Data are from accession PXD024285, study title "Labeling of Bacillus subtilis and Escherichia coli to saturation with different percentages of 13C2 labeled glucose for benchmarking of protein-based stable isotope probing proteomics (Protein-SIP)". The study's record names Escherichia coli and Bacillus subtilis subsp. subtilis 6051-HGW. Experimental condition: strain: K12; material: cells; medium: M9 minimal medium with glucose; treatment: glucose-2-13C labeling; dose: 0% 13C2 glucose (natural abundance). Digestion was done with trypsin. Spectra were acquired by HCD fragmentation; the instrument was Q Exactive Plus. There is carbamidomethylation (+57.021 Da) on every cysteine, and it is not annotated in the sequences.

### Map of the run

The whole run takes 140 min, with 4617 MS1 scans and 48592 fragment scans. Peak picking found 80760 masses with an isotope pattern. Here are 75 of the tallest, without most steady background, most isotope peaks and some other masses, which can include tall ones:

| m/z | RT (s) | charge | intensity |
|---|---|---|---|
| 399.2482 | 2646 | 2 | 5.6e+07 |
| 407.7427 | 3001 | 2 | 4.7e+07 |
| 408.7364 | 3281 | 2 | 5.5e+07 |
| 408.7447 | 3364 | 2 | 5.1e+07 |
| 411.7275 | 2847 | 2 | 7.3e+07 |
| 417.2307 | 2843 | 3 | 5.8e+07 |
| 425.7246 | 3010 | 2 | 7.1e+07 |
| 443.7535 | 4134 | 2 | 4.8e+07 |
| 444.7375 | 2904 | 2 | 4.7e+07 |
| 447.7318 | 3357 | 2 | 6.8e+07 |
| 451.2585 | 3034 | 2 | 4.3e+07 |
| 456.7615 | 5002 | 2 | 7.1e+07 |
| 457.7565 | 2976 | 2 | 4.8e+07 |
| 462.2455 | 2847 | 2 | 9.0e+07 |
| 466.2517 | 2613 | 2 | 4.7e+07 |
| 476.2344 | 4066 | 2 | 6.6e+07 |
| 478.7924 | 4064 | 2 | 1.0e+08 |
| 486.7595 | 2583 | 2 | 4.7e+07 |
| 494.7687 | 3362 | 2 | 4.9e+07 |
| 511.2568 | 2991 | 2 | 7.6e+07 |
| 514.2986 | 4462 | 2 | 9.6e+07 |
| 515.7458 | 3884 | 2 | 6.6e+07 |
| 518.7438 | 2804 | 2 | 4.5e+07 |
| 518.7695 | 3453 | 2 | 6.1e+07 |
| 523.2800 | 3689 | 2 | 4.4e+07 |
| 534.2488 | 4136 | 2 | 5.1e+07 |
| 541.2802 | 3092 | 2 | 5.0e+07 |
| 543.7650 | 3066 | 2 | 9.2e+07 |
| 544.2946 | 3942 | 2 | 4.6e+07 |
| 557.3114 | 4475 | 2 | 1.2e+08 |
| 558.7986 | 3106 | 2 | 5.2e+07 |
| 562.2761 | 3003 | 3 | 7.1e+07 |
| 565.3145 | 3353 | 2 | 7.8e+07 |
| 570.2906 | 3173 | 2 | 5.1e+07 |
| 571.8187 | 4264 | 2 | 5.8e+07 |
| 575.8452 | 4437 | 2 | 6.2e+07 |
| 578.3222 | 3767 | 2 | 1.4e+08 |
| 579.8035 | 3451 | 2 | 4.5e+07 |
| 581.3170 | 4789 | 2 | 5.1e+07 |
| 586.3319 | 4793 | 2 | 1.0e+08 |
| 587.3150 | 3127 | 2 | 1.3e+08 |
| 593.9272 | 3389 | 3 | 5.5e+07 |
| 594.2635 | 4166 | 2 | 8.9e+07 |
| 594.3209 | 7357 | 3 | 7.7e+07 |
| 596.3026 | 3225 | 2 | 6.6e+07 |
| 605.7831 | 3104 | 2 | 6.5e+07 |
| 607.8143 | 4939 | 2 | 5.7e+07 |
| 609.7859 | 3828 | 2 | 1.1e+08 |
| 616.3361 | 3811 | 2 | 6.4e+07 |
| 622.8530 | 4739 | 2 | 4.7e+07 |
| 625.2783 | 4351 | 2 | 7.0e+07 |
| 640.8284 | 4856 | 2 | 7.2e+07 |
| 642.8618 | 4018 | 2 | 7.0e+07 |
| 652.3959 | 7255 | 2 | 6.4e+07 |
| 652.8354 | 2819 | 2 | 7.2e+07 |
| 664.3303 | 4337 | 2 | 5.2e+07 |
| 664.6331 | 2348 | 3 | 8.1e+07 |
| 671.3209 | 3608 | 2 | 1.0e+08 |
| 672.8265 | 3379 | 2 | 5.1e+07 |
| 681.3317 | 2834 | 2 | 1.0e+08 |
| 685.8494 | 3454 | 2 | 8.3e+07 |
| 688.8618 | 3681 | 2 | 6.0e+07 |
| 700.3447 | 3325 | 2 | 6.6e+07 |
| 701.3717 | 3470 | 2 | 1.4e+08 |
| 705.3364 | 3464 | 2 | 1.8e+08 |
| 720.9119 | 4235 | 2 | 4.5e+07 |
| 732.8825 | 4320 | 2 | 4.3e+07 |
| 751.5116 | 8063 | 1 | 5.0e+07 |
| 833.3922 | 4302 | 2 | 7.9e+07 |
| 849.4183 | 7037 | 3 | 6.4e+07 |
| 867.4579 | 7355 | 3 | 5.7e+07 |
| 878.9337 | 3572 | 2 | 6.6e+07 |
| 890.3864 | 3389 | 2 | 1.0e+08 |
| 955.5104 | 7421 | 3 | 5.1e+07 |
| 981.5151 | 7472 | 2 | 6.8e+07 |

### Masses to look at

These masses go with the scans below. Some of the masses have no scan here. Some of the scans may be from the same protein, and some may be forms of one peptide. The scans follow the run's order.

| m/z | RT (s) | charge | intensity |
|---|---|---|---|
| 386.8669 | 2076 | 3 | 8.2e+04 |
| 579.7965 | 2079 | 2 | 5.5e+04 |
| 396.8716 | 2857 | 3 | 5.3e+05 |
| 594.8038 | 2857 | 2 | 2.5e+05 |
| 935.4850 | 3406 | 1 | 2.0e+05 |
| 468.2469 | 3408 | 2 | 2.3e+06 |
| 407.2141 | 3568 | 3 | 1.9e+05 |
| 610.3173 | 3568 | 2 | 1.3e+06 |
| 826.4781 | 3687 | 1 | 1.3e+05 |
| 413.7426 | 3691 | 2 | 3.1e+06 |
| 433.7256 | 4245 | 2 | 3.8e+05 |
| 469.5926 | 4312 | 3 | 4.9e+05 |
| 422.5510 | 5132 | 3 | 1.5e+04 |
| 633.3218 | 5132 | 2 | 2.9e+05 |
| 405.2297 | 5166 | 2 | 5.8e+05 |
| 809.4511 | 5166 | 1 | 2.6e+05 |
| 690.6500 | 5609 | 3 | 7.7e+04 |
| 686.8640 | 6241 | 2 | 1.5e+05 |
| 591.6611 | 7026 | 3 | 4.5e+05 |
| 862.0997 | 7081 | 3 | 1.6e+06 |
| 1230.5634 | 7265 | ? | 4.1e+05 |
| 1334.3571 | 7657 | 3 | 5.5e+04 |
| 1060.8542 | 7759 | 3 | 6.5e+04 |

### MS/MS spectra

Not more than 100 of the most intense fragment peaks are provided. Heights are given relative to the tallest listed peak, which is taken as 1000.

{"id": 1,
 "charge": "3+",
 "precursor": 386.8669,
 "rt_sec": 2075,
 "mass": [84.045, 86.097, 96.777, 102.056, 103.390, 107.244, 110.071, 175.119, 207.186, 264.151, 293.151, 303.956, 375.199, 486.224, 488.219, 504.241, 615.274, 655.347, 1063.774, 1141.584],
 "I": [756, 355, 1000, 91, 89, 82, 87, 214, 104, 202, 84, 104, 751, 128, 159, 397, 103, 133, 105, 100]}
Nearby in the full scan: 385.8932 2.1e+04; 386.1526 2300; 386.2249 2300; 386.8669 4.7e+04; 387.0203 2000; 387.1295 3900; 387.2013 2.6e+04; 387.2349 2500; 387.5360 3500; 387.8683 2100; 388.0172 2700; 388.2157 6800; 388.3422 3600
Possible identities:
- LREQQEAER, almost certain
Protein: Chromosome partition protein MukB (mukB, P22523)
Fragment matches: 84.05 -> imm. E-H2O, 86.10 -> imm. L/I, 102.06 -> imm. E, 175.12 -> y1, 264.15 -> b4²⁺, 375.20 -> y3, 504.24 -> y4, 615.27 -> y5-NH3, 655.35 -> b5

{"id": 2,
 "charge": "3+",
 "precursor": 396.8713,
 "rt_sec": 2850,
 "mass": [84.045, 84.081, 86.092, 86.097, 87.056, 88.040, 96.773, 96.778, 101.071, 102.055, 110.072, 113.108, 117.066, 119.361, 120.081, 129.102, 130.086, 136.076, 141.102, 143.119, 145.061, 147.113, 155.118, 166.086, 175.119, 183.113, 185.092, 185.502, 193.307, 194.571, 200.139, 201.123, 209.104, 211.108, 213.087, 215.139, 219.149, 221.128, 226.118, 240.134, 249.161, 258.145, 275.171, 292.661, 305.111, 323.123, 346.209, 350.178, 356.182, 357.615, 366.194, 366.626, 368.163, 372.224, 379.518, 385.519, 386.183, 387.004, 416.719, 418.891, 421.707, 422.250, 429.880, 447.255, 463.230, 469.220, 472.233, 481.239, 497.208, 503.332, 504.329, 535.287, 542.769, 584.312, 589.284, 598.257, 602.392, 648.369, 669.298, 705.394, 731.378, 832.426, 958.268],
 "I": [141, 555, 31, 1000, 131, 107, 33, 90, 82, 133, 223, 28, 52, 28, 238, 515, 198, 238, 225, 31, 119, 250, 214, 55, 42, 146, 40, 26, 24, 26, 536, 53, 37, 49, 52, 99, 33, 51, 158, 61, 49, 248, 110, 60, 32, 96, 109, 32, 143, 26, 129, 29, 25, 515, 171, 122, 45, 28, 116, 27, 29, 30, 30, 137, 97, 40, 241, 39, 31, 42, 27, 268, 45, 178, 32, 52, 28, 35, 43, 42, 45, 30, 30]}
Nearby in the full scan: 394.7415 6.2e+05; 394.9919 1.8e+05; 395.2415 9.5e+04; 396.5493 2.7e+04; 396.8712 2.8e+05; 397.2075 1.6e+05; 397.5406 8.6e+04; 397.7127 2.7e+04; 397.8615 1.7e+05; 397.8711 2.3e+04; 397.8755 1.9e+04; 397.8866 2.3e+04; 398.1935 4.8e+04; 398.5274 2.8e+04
Possible identities:
- NIETFHTAQK, almost certain
Protein: Histidinol dehydrogenase (hisD, P06988)
Fragment matches: 84.05 -> imm. E-H2O, 84.08 -> imm. K-NH3, 86.10 -> imm. L/I, 87.06 -> a1, 101.07 -> imm. Q, 102.06 -> imm. E, 110.07 -> imm. H, 120.08 -> imm. F, 129.10 -> y1-H2O, 130.09 -> y1-NH3, 147.11 -> y1, 200.14 -> a2, 211.11 -> b2-NH3, 258.15 -> y2-NH3, 275.17 -> y2, 292.66 -> y5²⁺, 346.21 -> y3, 366.19 -> y6²⁺, 386.18 -> internal TFH, 416.72 -> y7²⁺, 447.26 -> y4, 472.23 -> y8-H2O²⁺, 481.24 -> y8²⁺, 584.31 -> y5, 731.38 -> y6, 832.43 -> y7

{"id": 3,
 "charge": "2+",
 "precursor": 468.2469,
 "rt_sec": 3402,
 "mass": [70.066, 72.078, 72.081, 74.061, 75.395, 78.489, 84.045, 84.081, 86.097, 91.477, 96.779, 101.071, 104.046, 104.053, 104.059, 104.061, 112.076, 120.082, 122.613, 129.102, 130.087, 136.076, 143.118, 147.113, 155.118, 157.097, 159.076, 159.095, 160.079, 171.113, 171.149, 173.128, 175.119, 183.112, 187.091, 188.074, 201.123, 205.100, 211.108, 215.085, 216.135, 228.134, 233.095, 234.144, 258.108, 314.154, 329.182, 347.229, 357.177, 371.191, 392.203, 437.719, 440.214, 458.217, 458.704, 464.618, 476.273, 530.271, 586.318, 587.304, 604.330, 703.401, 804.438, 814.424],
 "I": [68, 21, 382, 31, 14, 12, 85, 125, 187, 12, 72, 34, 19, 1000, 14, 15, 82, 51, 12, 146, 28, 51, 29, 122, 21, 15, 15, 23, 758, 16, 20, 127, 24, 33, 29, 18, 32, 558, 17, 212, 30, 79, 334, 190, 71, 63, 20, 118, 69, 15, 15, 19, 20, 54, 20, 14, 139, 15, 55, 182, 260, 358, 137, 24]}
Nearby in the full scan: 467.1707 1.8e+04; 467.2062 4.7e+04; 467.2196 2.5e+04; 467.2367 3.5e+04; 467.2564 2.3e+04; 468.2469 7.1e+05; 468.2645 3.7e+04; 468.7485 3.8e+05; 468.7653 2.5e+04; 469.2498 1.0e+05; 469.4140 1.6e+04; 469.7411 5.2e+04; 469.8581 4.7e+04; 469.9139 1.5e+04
Possible identities:
- MTVQELSK, almost certain
Protein: Histidinol dehydrogenase (hisD, P06988)
Fragment matches: 72.08 -> imm. V, 74.06 -> imm. T, 84.05 -> imm. E-H2O, 84.08 -> imm. K-NH3, 86.10 -> imm. L/I, 101.07 -> imm. Q, 104.05 -> imm. M, 129.10 -> y1-H2O, 130.09 -> y1-NH3, 147.11 -> y1, 173.13 -> internal TV-CO, 183.11 -> internal TV-H2O, 201.12 -> internal TV, 205.10 -> a2, 215.09 -> b2-H2O, 216.14 -> y2-H2O, 228.13 -> internal VQ, 233.10 -> b2, 234.14 -> y2, 258.11 -> internal QE, 314.15 -> b3-H2O, 329.18 -> internal TVQ, 347.23 -> y3, 357.18 -> internal VQE, 371.19 -> internal QEL, 476.27 -> y4, 586.32 -> y5-H2O, 587.30 -> y5-NH3, 604.33 -> y5, 703.40 -> y6, 804.44 -> y7

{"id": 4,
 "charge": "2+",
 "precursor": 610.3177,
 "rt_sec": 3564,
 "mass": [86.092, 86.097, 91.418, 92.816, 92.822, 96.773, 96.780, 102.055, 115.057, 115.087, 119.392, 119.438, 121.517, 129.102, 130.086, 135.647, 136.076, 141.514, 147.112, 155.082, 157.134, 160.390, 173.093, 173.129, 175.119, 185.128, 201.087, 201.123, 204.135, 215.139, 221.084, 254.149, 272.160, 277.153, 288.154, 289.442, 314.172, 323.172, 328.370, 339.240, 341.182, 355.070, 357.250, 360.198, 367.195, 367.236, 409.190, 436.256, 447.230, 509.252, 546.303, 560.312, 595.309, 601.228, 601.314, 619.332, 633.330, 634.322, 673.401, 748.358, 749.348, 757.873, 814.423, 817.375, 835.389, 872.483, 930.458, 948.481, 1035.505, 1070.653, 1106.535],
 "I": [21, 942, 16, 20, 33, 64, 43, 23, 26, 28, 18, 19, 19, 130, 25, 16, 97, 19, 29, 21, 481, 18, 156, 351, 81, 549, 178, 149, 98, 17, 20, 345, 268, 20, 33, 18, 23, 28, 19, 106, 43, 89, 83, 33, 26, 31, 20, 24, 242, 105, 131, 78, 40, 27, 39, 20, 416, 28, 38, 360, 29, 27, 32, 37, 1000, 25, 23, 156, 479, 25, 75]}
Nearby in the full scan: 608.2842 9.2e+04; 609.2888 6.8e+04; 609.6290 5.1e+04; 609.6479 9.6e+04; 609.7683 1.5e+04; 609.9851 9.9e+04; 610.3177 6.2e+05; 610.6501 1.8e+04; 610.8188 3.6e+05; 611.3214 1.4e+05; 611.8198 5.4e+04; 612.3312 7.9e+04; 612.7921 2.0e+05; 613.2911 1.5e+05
Possible identities:
- IASLSDSVSNAR, almost certain
Protein: Chromosome partition protein MukB (mukB, P22523)
Fragment matches: 86.10 -> imm. L/I, 157.13 -> a2, 173.13 -> internal SL-CO, 175.12 -> y1, 185.13 -> b2, 201.12 -> internal SL, 254.15 -> b3-H2O, 272.16 -> b3, 288.15 -> internal SLS, 360.20 -> y3, 367.24 -> b4-H2O, 409.19 -> y8-H2O²⁺, 447.23 -> y4, 509.25 -> y10-H2O²⁺, 546.30 -> y5, 601.31 -> p-H2O²⁺, 633.33 -> y6, 748.36 -> y7, 817.38 -> y8-H2O, 835.39 -> y8, 930.46 -> y9-H2O, 948.48 -> y9, 1035.51 -> y10, 1106.54 -> y11

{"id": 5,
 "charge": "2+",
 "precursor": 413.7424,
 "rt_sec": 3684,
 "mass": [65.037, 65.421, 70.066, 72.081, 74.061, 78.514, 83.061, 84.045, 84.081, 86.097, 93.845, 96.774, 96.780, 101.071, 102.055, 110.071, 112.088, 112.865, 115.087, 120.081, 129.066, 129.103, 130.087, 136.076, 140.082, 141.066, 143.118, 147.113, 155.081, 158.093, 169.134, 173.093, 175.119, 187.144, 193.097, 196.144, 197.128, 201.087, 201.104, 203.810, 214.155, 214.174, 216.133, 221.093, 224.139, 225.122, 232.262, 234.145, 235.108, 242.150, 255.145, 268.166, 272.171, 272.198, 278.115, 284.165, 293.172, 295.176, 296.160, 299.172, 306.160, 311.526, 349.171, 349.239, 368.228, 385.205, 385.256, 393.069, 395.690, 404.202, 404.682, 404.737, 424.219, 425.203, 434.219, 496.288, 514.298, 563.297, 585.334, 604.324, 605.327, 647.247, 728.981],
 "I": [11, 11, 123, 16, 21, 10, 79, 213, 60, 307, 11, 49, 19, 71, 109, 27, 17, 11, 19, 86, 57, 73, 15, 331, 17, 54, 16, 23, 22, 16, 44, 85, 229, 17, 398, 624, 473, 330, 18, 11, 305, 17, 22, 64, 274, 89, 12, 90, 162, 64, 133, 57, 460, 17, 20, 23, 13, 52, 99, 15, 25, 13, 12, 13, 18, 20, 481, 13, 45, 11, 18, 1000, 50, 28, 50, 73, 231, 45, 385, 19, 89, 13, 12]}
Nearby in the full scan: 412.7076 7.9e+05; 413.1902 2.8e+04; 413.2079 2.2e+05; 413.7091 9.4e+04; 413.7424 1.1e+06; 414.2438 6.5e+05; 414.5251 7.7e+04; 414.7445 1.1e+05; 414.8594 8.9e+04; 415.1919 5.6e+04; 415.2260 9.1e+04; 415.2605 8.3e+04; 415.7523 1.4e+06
Possible identities:
- QLAELPR, almost certain
Protein: Histidinol dehydrogenase (hisD, P06988) (or a close relative)
Fragment matches: 70.07 -> imm. P, 84.05 -> imm. E-H2O, 86.10 -> imm. L/I, 101.07 -> a1, 102.06 -> imm. E, 112.09 -> imm. R-NH3, 158.09 -> y1-NH3, 173.09 -> internal AE-CO, 175.12 -> y1, 201.09 -> internal AE, 214.16 -> a2, 224.14 -> b2-H2O, 225.12 -> b2-NH3, 242.15 -> b2, 255.15 -> y2-NH3, 272.17 -> y2, 284.17 -> y5-H2O²⁺, 293.17 -> y5²⁺, 295.18 -> b3-H2O, 296.16 -> b3-NH3, 368.23 -> y3-NH3, 385.26 -> y3, 404.74 -> p-H2O²⁺, 424.22 -> b4-H2O, 425.20 -> b4-NH3, 496.29 -> y4-H2O, 514.30 -> y4, 585.33 -> y5

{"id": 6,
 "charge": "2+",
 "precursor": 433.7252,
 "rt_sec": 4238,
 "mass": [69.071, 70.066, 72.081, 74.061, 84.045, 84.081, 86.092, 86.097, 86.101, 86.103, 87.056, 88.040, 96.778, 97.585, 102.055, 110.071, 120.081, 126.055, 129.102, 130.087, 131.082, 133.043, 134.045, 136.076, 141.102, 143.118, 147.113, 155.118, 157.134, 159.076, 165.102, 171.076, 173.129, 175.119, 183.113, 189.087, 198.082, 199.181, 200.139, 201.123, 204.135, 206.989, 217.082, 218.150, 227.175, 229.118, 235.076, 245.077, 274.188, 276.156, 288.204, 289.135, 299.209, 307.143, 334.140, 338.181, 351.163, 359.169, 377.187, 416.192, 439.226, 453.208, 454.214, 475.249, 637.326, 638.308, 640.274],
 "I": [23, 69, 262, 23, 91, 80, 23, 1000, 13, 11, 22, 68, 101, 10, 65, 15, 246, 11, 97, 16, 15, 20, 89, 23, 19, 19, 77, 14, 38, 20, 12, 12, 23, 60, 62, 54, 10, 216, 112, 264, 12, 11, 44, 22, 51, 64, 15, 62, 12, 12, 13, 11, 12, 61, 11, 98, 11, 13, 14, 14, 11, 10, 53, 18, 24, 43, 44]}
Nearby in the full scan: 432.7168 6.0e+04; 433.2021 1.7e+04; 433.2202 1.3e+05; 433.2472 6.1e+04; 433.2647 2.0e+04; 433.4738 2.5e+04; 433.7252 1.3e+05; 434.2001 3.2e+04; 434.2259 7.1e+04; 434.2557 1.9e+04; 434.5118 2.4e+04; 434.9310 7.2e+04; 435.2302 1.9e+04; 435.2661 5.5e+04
Possible identities:
- LLADFCK, highly likely
Protein: Chromosome partition protein MukB (mukB, P22523)
Fragment matches: 84.08 -> imm. K-NH3, 86.10 -> imm. L/I, 88.04 -> imm. D, 120.08 -> imm. F, 129.10 -> y1-H2O, 130.09 -> y1-NH3, 133.04 -> imm. C(cam), 147.11 -> y1, 199.18 -> a2, 227.18 -> b2, 289.14 -> y2-H2O, 307.14 -> y2, 334.14 -> internal ADF, 377.19 -> y6²⁺, 454.21 -> y3, 640.27 -> y5

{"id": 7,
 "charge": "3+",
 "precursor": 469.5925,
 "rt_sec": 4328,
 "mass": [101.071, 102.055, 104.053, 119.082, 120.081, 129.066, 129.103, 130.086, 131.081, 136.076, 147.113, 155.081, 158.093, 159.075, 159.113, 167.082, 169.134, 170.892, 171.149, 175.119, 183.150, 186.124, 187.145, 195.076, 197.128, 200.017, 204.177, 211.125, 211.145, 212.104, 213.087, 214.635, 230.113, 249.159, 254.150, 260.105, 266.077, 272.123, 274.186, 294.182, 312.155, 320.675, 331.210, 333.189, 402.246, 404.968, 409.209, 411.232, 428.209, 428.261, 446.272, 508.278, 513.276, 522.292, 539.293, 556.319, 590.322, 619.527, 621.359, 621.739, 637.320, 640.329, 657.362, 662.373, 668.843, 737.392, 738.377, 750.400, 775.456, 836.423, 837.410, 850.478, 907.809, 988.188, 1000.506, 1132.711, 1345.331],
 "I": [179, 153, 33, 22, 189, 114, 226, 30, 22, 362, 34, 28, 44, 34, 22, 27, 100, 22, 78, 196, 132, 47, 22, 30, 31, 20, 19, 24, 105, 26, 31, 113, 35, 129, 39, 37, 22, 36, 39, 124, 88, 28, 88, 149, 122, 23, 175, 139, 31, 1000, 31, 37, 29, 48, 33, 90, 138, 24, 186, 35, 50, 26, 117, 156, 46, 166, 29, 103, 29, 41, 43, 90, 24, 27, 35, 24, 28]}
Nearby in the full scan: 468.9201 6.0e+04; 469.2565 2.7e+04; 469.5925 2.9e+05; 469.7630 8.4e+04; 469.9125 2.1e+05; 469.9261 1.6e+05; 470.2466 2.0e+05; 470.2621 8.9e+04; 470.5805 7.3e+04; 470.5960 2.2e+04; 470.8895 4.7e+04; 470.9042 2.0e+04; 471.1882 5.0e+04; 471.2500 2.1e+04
Possible identities:
- LPPVDVETQPGVR, almost certain
Protein: Histidinol dehydrogenase (hisD, P06988)
Fragment matches: 101.07 -> imm. Q, 102.06 -> imm. E, 158.09 -> y1-NH3, 175.12 -> y1, 183.15 -> a2, 211.15 -> b2, 214.64 -> y4²⁺, 254.15 -> internal PGV, 274.19 -> y2, 294.18 -> internal PPV, 312.16 -> internal PVD, 320.68 -> y6-NH3²⁺, 331.21 -> y3, 409.21 -> internal PPVD, 411.23 -> y4-NH3, 428.26 -> y4, 508.28 -> internal PPVDV, 522.29 -> b5, 539.29 -> y5-NH3, 556.32 -> y5, 621.36 -> b6, 637.32 -> internal PPVDVE, 657.36 -> y6, 750.40 -> b7, 1000.51 -> y9
Further peaks fit a co-eluting peptide: AGDEGKLFGSIGTR (3+, m/z 469.91): 129.07 -> b2, 333.19 -> y3, 446.27 -> y4, 590.32 -> y6, 737.39 -> y7, 850.48 -> y8

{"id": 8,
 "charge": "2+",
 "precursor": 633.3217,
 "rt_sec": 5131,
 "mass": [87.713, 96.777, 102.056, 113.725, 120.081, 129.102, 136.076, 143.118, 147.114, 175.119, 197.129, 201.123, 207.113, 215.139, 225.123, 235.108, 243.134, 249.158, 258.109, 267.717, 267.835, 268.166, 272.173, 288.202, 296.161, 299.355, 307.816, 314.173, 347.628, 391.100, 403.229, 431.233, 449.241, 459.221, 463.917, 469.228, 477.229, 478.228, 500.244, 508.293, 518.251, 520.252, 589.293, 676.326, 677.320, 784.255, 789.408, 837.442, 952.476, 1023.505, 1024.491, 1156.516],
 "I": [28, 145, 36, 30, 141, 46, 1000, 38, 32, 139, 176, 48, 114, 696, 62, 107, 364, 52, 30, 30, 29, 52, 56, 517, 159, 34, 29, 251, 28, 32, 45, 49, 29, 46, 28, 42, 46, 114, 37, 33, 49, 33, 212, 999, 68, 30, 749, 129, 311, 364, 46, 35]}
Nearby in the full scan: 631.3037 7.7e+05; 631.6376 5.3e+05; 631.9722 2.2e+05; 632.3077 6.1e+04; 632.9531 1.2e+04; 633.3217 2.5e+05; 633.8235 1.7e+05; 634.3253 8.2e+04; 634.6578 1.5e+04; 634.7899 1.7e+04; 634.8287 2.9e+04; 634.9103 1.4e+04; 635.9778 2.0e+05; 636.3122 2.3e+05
Possible identities:
- ELAYLSADDLR, almost certain
Protein: Chromosome partition protein MukB (mukB, P22523)
Fragment matches: 102.06 -> a1, 136.08 -> imm. Y, 175.12 -> y1, 201.12 -> internal LS, 207.11 -> internal AY-CO, 215.14 -> a2, 225.12 -> b2-H2O, 235.11 -> internal AY, 243.13 -> b2, 288.20 -> y2, 296.16 -> b3-H2O, 314.17 -> b3, 403.23 -> y3, 449.24 -> a4, 459.22 -> b4-H2O, 477.23 -> b4, 500.24 -> y4-H2O, 518.25 -> y4, 589.29 -> y5, 676.33 -> y6, 789.41 -> y7, 952.48 -> y8, 1023.51 -> y9

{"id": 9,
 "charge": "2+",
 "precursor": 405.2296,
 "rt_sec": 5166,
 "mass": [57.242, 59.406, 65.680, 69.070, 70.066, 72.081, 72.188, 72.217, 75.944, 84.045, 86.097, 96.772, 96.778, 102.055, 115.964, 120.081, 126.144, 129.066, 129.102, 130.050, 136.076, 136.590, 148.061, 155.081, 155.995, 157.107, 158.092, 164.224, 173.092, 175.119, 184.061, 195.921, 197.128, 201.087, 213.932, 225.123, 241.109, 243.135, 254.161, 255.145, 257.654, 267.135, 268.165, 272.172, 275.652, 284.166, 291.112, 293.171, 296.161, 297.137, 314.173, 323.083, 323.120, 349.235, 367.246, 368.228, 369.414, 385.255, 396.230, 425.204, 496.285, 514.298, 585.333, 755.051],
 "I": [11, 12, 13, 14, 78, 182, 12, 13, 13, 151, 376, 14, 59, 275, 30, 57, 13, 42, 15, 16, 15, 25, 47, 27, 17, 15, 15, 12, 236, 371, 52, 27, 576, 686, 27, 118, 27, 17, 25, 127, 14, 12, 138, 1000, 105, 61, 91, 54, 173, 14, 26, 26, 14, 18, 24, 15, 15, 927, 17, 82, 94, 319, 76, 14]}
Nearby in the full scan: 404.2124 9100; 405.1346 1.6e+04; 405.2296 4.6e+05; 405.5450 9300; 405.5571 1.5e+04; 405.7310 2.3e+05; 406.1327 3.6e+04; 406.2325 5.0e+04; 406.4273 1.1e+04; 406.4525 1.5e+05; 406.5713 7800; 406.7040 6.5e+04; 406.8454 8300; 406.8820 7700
Against scan 5, the neutral mass is about 17.03 Da lighter. Recurring here: that scan's y1, y2, y3, y4, y5 and y5²⁺. Shifted by that mass: scan 5's b2 to 225.12.
Possible identities:
- [Gln->pyro-Glu]-QLAELPR, almost certain
Protein: Histidinol dehydrogenase (hisD, P06988) (or a close relative)
Fragment matches: 70.07 -> imm. P, 84.05 -> a1, 86.10 -> imm. L/I, 102.06 -> imm. E, 157.11 -> y1-H2O, 158.09 -> y1-NH3, 173.09 -> internal AE-CO, 175.12 -> y1, 197.13 -> a2, 201.09 -> internal AE, 225.12 -> b2, 243.14 -> internal EL, 254.16 -> y2-H2O, 255.15 -> y2-NH3, 257.65 -> y4²⁺, 268.17 -> a3, 272.17 -> y2, 284.17 -> y5-H2O²⁺, 293.17 -> y5²⁺, 296.16 -> b3, 314.17 -> internal LAE, 367.25 -> y3-H2O, 368.23 -> y3-NH3, 385.26 -> y3, 425.20 -> b4, 496.29 -> y4-H2O, 514.30 -> y4, 585.33 -> y5

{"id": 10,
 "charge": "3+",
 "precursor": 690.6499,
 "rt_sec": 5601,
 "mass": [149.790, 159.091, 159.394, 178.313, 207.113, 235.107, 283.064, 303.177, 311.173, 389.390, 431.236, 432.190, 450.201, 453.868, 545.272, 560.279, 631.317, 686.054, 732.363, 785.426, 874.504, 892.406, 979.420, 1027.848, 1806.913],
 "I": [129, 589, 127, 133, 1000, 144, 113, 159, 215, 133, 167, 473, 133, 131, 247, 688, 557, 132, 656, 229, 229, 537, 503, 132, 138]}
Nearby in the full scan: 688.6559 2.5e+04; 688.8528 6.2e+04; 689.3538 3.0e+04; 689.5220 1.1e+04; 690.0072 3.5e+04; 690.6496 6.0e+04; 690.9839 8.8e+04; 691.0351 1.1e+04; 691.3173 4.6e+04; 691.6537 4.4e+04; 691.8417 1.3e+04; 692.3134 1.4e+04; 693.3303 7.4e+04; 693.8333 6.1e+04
Possible identities:
- SFNTIIDWNSCTAEQQR, almost certain
Protein: Histidinol dehydrogenase (hisD, P06988)
Fragment matches: 159.09 -> imm. W, 207.11 -> a2, 235.11 -> b2, 303.18 -> y2, 431.24 -> y3, 432.19 -> b4-H2O, 450.20 -> b4, 545.27 -> b5-H2O, 560.28 -> y4, 631.32 -> y5, 732.36 -> y6, 892.41 -> y7, 979.42 -> y8

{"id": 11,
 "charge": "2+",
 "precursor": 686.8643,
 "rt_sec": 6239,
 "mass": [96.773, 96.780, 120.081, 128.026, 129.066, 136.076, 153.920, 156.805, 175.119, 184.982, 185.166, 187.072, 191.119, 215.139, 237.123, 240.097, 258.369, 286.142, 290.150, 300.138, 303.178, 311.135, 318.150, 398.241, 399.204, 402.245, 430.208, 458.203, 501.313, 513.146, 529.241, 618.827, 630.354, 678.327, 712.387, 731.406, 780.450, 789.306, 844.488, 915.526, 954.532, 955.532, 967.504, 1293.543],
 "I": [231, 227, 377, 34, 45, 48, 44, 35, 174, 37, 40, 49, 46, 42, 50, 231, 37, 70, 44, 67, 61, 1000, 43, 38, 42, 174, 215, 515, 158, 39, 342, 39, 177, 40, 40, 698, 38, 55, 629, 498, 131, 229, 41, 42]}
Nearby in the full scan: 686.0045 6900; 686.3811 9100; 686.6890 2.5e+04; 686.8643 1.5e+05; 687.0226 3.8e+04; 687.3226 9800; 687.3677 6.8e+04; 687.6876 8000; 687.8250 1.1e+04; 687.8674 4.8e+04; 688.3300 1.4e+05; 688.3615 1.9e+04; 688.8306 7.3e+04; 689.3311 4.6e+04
Possible identities:
- [Gln->pyro-Glu]-QQAFALTEVVQR, almost certain
Protein: Chromosome partition protein MukB (mukB, P22523)
Fragment matches: 120.08 -> imm. F, 175.12 -> y1, 215.14 -> internal LT, 240.10 -> b2, 290.15 -> internal AFA, 303.18 -> y2, 311.14 -> b3, 402.25 -> y3, 430.21 -> a4, 458.20 -> b4, 501.31 -> y4, 529.24 -> b5, 630.35 -> y5, 731.41 -> y6, 844.49 -> y7, 915.53 -> y8

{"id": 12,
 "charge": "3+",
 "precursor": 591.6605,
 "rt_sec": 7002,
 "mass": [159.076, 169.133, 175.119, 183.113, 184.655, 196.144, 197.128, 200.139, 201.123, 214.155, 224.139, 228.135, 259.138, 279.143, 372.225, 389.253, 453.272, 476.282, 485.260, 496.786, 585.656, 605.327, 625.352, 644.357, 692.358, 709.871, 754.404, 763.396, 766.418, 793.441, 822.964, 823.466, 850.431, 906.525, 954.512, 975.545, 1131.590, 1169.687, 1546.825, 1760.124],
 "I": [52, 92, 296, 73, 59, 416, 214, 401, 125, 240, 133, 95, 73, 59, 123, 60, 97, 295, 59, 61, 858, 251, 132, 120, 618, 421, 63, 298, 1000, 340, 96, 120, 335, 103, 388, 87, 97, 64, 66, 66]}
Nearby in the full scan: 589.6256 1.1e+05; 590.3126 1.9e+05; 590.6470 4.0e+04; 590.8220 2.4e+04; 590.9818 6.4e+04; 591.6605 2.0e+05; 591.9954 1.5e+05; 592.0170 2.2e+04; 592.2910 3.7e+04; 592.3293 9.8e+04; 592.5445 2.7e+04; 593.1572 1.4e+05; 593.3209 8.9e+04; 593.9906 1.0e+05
Possible identities:
- QLLMRPAISASESITR, almost certain
Protein: Histidinol dehydrogenase (hisD, P06988)
Fragment matches: 159.08 -> internal SA, 175.12 -> y1, 183.11 -> internal IS-H2O, 201.12 -> internal IS, 214.16 -> a2, 224.14 -> b2-H2O, 259.14 -> y2-NH3, 372.23 -> y3-NH3, 389.25 -> y3, 453.27 -> b8-H2O²⁺, 476.28 -> y4, 496.79 -> b9-H2O²⁺, 585.66 -> p-H2O³⁺, 605.33 -> y5, 625.35 -> b5-NH3, 644.36 -> y12²⁺, 692.36 -> y6, 709.87 -> y13²⁺, 763.40 -> y7, 766.42 -> y14²⁺, 793.44 -> b7-NH3, 822.96 -> y15²⁺, 823.47 -> y15²⁺ 13C, 850.43 -> y8, 906.53 -> b8-NH3, 1131.59 -> y11

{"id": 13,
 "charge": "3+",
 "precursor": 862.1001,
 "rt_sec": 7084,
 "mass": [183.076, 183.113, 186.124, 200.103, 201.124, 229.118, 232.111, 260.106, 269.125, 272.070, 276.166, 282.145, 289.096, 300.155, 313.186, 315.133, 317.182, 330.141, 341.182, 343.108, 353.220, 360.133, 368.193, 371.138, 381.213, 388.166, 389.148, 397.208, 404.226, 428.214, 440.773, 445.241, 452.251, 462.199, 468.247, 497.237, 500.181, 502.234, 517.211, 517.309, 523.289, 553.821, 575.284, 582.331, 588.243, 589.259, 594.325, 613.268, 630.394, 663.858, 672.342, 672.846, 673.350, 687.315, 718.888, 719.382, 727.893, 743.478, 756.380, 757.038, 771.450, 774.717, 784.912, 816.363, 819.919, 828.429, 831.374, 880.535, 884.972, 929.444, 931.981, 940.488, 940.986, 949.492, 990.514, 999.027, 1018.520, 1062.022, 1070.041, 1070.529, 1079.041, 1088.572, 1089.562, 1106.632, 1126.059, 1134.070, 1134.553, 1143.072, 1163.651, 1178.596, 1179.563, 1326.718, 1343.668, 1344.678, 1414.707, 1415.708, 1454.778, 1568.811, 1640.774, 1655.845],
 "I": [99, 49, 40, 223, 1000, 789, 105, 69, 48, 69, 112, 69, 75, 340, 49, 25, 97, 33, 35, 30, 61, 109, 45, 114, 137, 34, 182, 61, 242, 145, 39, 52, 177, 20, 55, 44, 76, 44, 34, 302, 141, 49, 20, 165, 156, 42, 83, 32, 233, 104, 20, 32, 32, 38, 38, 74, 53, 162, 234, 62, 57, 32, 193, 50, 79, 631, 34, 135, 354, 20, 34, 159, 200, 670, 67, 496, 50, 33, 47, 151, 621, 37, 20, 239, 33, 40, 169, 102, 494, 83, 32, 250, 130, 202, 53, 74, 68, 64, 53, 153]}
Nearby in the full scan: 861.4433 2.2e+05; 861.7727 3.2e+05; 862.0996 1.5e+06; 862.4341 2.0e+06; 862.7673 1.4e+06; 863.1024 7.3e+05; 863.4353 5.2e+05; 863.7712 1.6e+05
Possible identities:
- DLAQCVEISNQYGPEHLIIQTR, almost certain
Protein: Histidinol dehydrogenase (hisD, P06988)
Fragment matches: 200.10 -> internal AQ, 201.12 -> a2, 229.12 -> b2, 232.11 -> internal CV-CO, 260.11 -> internal CV, 276.17 -> y2, 282.15 -> b3-H2O, 289.10 -> internal QC, 300.16 -> b3, 313.19 -> internal LAQ, 330.14 -> internal SNQ, 360.13 -> internal AQC, 371.14 -> internal CVE-H2O, 388.17 -> internal QCV, 389.15 -> internal CVE, 404.23 -> y3, 428.21 -> b4, 440.77 -> y7²⁺, 502.23 -> internal CVEI, 517.21 -> internal QCVE, 517.31 -> y4, 553.82 -> y9²⁺, 582.33 -> y10²⁺, 588.24 -> b5, 630.39 -> y5, 663.86 -> y11²⁺, 687.32 -> b6, 718.89 -> y12-H2O²⁺, 719.38 -> y12-NH3²⁺, 727.89 -> y12²⁺, 743.48 -> y6, 784.91 -> y13²⁺, 816.36 -> b7, 819.92 -> y14-NH3²⁺, 828.43 -> y14²⁺, 880.54 -> y7, 884.97 -> y15²⁺, 929.44 -> b8, 940.49 -> y16-H2O²⁺, 940.99 -> y16-NH3²⁺, 949.49 -> y16²⁺, 990.51 -> y17-NH3²⁺, 999.03 -> y17²⁺, 1070.04 -> y18-H2O²⁺, 1070.53 -> y18-NH3²⁺, 1079.04 -> y18²⁺, 1106.63 -> y9, 1134.07 -> y19-H2O²⁺, 1134.55 -> y19-NH3²⁺, 1143.07 -> y19²⁺, 1163.65 -> y10, 1178.60 -> y20²⁺, 1326.72 -> y11, 1454.78 -> y12, 1568.81 -> y13, 1655.85 -> y14

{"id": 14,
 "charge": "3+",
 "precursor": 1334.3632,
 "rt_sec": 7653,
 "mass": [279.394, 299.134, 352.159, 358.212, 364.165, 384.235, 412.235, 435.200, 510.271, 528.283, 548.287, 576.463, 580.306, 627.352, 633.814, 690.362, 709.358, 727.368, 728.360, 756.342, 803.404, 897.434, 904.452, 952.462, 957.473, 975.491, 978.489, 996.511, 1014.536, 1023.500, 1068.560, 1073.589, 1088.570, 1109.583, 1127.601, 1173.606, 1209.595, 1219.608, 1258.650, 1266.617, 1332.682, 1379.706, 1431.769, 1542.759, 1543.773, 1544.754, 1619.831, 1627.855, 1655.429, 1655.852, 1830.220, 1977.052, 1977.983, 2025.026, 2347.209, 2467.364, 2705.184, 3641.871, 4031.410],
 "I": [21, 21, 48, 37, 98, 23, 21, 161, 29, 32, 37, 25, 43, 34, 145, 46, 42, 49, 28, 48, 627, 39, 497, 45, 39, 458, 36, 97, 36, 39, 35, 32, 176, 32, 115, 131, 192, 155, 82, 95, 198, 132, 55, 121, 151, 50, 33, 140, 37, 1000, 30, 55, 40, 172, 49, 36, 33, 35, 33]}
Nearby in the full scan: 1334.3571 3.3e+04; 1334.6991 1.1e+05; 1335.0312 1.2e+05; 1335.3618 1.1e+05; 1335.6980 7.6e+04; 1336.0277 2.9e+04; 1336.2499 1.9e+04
Possible identities:
- CQ[Ammonia-loss]QVTRPVASVGLYIPGGSAPLFSTVLMLATPASIAGCK, less likely
- CQQ[Ammonia-loss]VTRPVASVGLYIPGGSAPLFSTVLMLATPASIAGCK, less likely
The peaks do not settle the modification site.
Protein: Histidinol dehydrogenase (hisD, P06988), if the peptide is right
Fragment matches (top candidate): 299.13 -> internal PGGS, 358.21 -> internal PLF, 364.17 -> y3, 435.20 -> y4, 548.29 -> y5, 633.81 -> b12²⁺, 690.36 -> b13²⁺, 756.34 -> b6, 803.40 -> y8, 904.45 -> y9, 952.46 -> b8, 957.47 -> y10-H2O, 975.49 -> y10, 1023.50 -> b9, 1088.57 -> y11, 1109.58 -> b22-NH3²⁺, 1173.61 -> y24²⁺, 1209.60 -> b11, 1219.61 -> y12, 1266.62 -> b12, 1332.68 -> y13, 1379.71 -> b13, 1431.77 -> y14, 1542.76 -> b14, 1543.77 -> b14 13C, 1619.83 -> y16, 1627.86 -> a15, 1655.85 -> b15, 1977.05 -> y19, 2025.03 -> b20

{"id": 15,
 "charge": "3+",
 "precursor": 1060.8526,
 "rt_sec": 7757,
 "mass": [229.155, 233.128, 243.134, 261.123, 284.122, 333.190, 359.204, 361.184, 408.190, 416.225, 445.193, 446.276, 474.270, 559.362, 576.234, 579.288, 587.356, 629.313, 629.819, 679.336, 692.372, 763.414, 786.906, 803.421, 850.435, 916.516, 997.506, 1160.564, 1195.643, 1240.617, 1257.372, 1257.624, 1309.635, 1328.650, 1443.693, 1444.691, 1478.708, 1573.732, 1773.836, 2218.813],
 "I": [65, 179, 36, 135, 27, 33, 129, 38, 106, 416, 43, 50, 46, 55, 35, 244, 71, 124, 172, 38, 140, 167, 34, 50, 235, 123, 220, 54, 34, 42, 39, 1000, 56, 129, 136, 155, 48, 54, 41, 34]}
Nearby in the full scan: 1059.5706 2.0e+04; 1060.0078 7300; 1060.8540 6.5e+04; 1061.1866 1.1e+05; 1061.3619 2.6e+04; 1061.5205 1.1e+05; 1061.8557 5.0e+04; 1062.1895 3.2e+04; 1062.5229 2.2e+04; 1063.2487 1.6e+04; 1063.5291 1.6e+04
Possible identities:
- FGGVLLSEIYDDVSLEDAPYFSALYGPSR, almost certain
Protein: Chromosome partition protein MukB (mukB, P22523)
Fragment matches: 233.13 -> internal PY-CO, 243.13 -> internal EI, 261.12 -> internal PY, 284.12 -> internal DAP, 333.19 -> a4, 359.20 -> y3, 361.18 -> b4, 408.19 -> internal PYF, 416.23 -> y4, 445.19 -> internal SLED, 446.28 -> a5, 474.27 -> b5, 559.36 -> a6, 579.29 -> y5, 587.36 -> b6, 629.31 -> y11²⁺, 629.82 -> y11²⁺ 13C, 692.37 -> y6, 763.41 -> y7, 803.42 -> b8, 850.44 -> y8, 916.52 -> b9, 997.51 -> y9, 1160.56 -> y10, 1240.62 -> y11-NH3, 1257.62 -> y11, 1309.64 -> b12, 1328.65 -> y12, 1443.69 -> y13, 1444.69 -> y13 13C

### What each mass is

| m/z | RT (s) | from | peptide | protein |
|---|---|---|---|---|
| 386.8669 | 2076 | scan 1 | LREQQEAER | mukB |
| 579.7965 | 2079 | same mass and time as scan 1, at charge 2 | LREQQEAER | mukB |
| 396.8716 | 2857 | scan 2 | NIETFHTAQK | hisD |
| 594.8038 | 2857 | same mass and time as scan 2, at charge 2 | NIETFHTAQK | hisD |
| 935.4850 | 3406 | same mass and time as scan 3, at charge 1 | MTVQELSK | hisD |
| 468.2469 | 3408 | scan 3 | MTVQELSK | hisD |
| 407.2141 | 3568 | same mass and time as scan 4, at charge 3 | IASLSDSVSNAR | mukB |
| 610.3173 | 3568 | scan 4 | IASLSDSVSNAR | mukB |
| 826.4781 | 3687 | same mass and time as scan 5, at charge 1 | QLAELPR | hisD (or a close relative) |
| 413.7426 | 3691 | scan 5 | QLAELPR | hisD (or a close relative) |
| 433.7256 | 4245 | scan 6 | LLADFCK | mukB |
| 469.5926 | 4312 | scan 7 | LPPVDVETQPGVR | hisD |
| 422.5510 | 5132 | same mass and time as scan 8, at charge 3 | ELAYLSADDLR | mukB |
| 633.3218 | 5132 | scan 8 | ELAYLSADDLR | mukB |
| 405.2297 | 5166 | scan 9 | [Gln->pyro-Glu]-QLAELPR | hisD (or a close relative) |
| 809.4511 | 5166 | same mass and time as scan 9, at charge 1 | [Gln->pyro-Glu]-QLAELPR | hisD (or a close relative) |
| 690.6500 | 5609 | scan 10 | SFNTIIDWNSCTAEQQR | hisD |
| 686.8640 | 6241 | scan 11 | [Gln->pyro-Glu]-QQAFALTEVVQR | mukB |
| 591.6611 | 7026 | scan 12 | QLLMRPAISASESITR | hisD |
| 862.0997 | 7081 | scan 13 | DLAQCVEISNQYGPEHLIIQTR | hisD |
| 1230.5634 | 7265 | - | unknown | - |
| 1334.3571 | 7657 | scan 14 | CQ[Ammonia-loss]QVTRPVASVGLYIPGGSAPLFSTVLMLATPASIAGCK (only a guess) | hisD, if the peptide is right |
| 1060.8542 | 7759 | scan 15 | FGGVLLSEIYDDVSLEDAPYFSALYGPSR | mukB |

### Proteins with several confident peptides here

- Scans 1, 4, 6, 8, 11 and 15: 6 peptides of Chromosome partition protein MukB (mukB, P22523). These scans cover residues 529-544, 566-577, 681-709, 955-966 and 1137-1147 of its 1486 residues.
- Scans 2, 3, 5, 7, 9, 10, 12 and 13: 7 peptides of Histidinol dehydrogenase (hisD, P06988). These scans cover residues 2-34, 94-116, 288-294, 312-333 and 390-397 of its 434 residues. 1 of the peptides could also come from a close relative. Scan 14 may belong here too.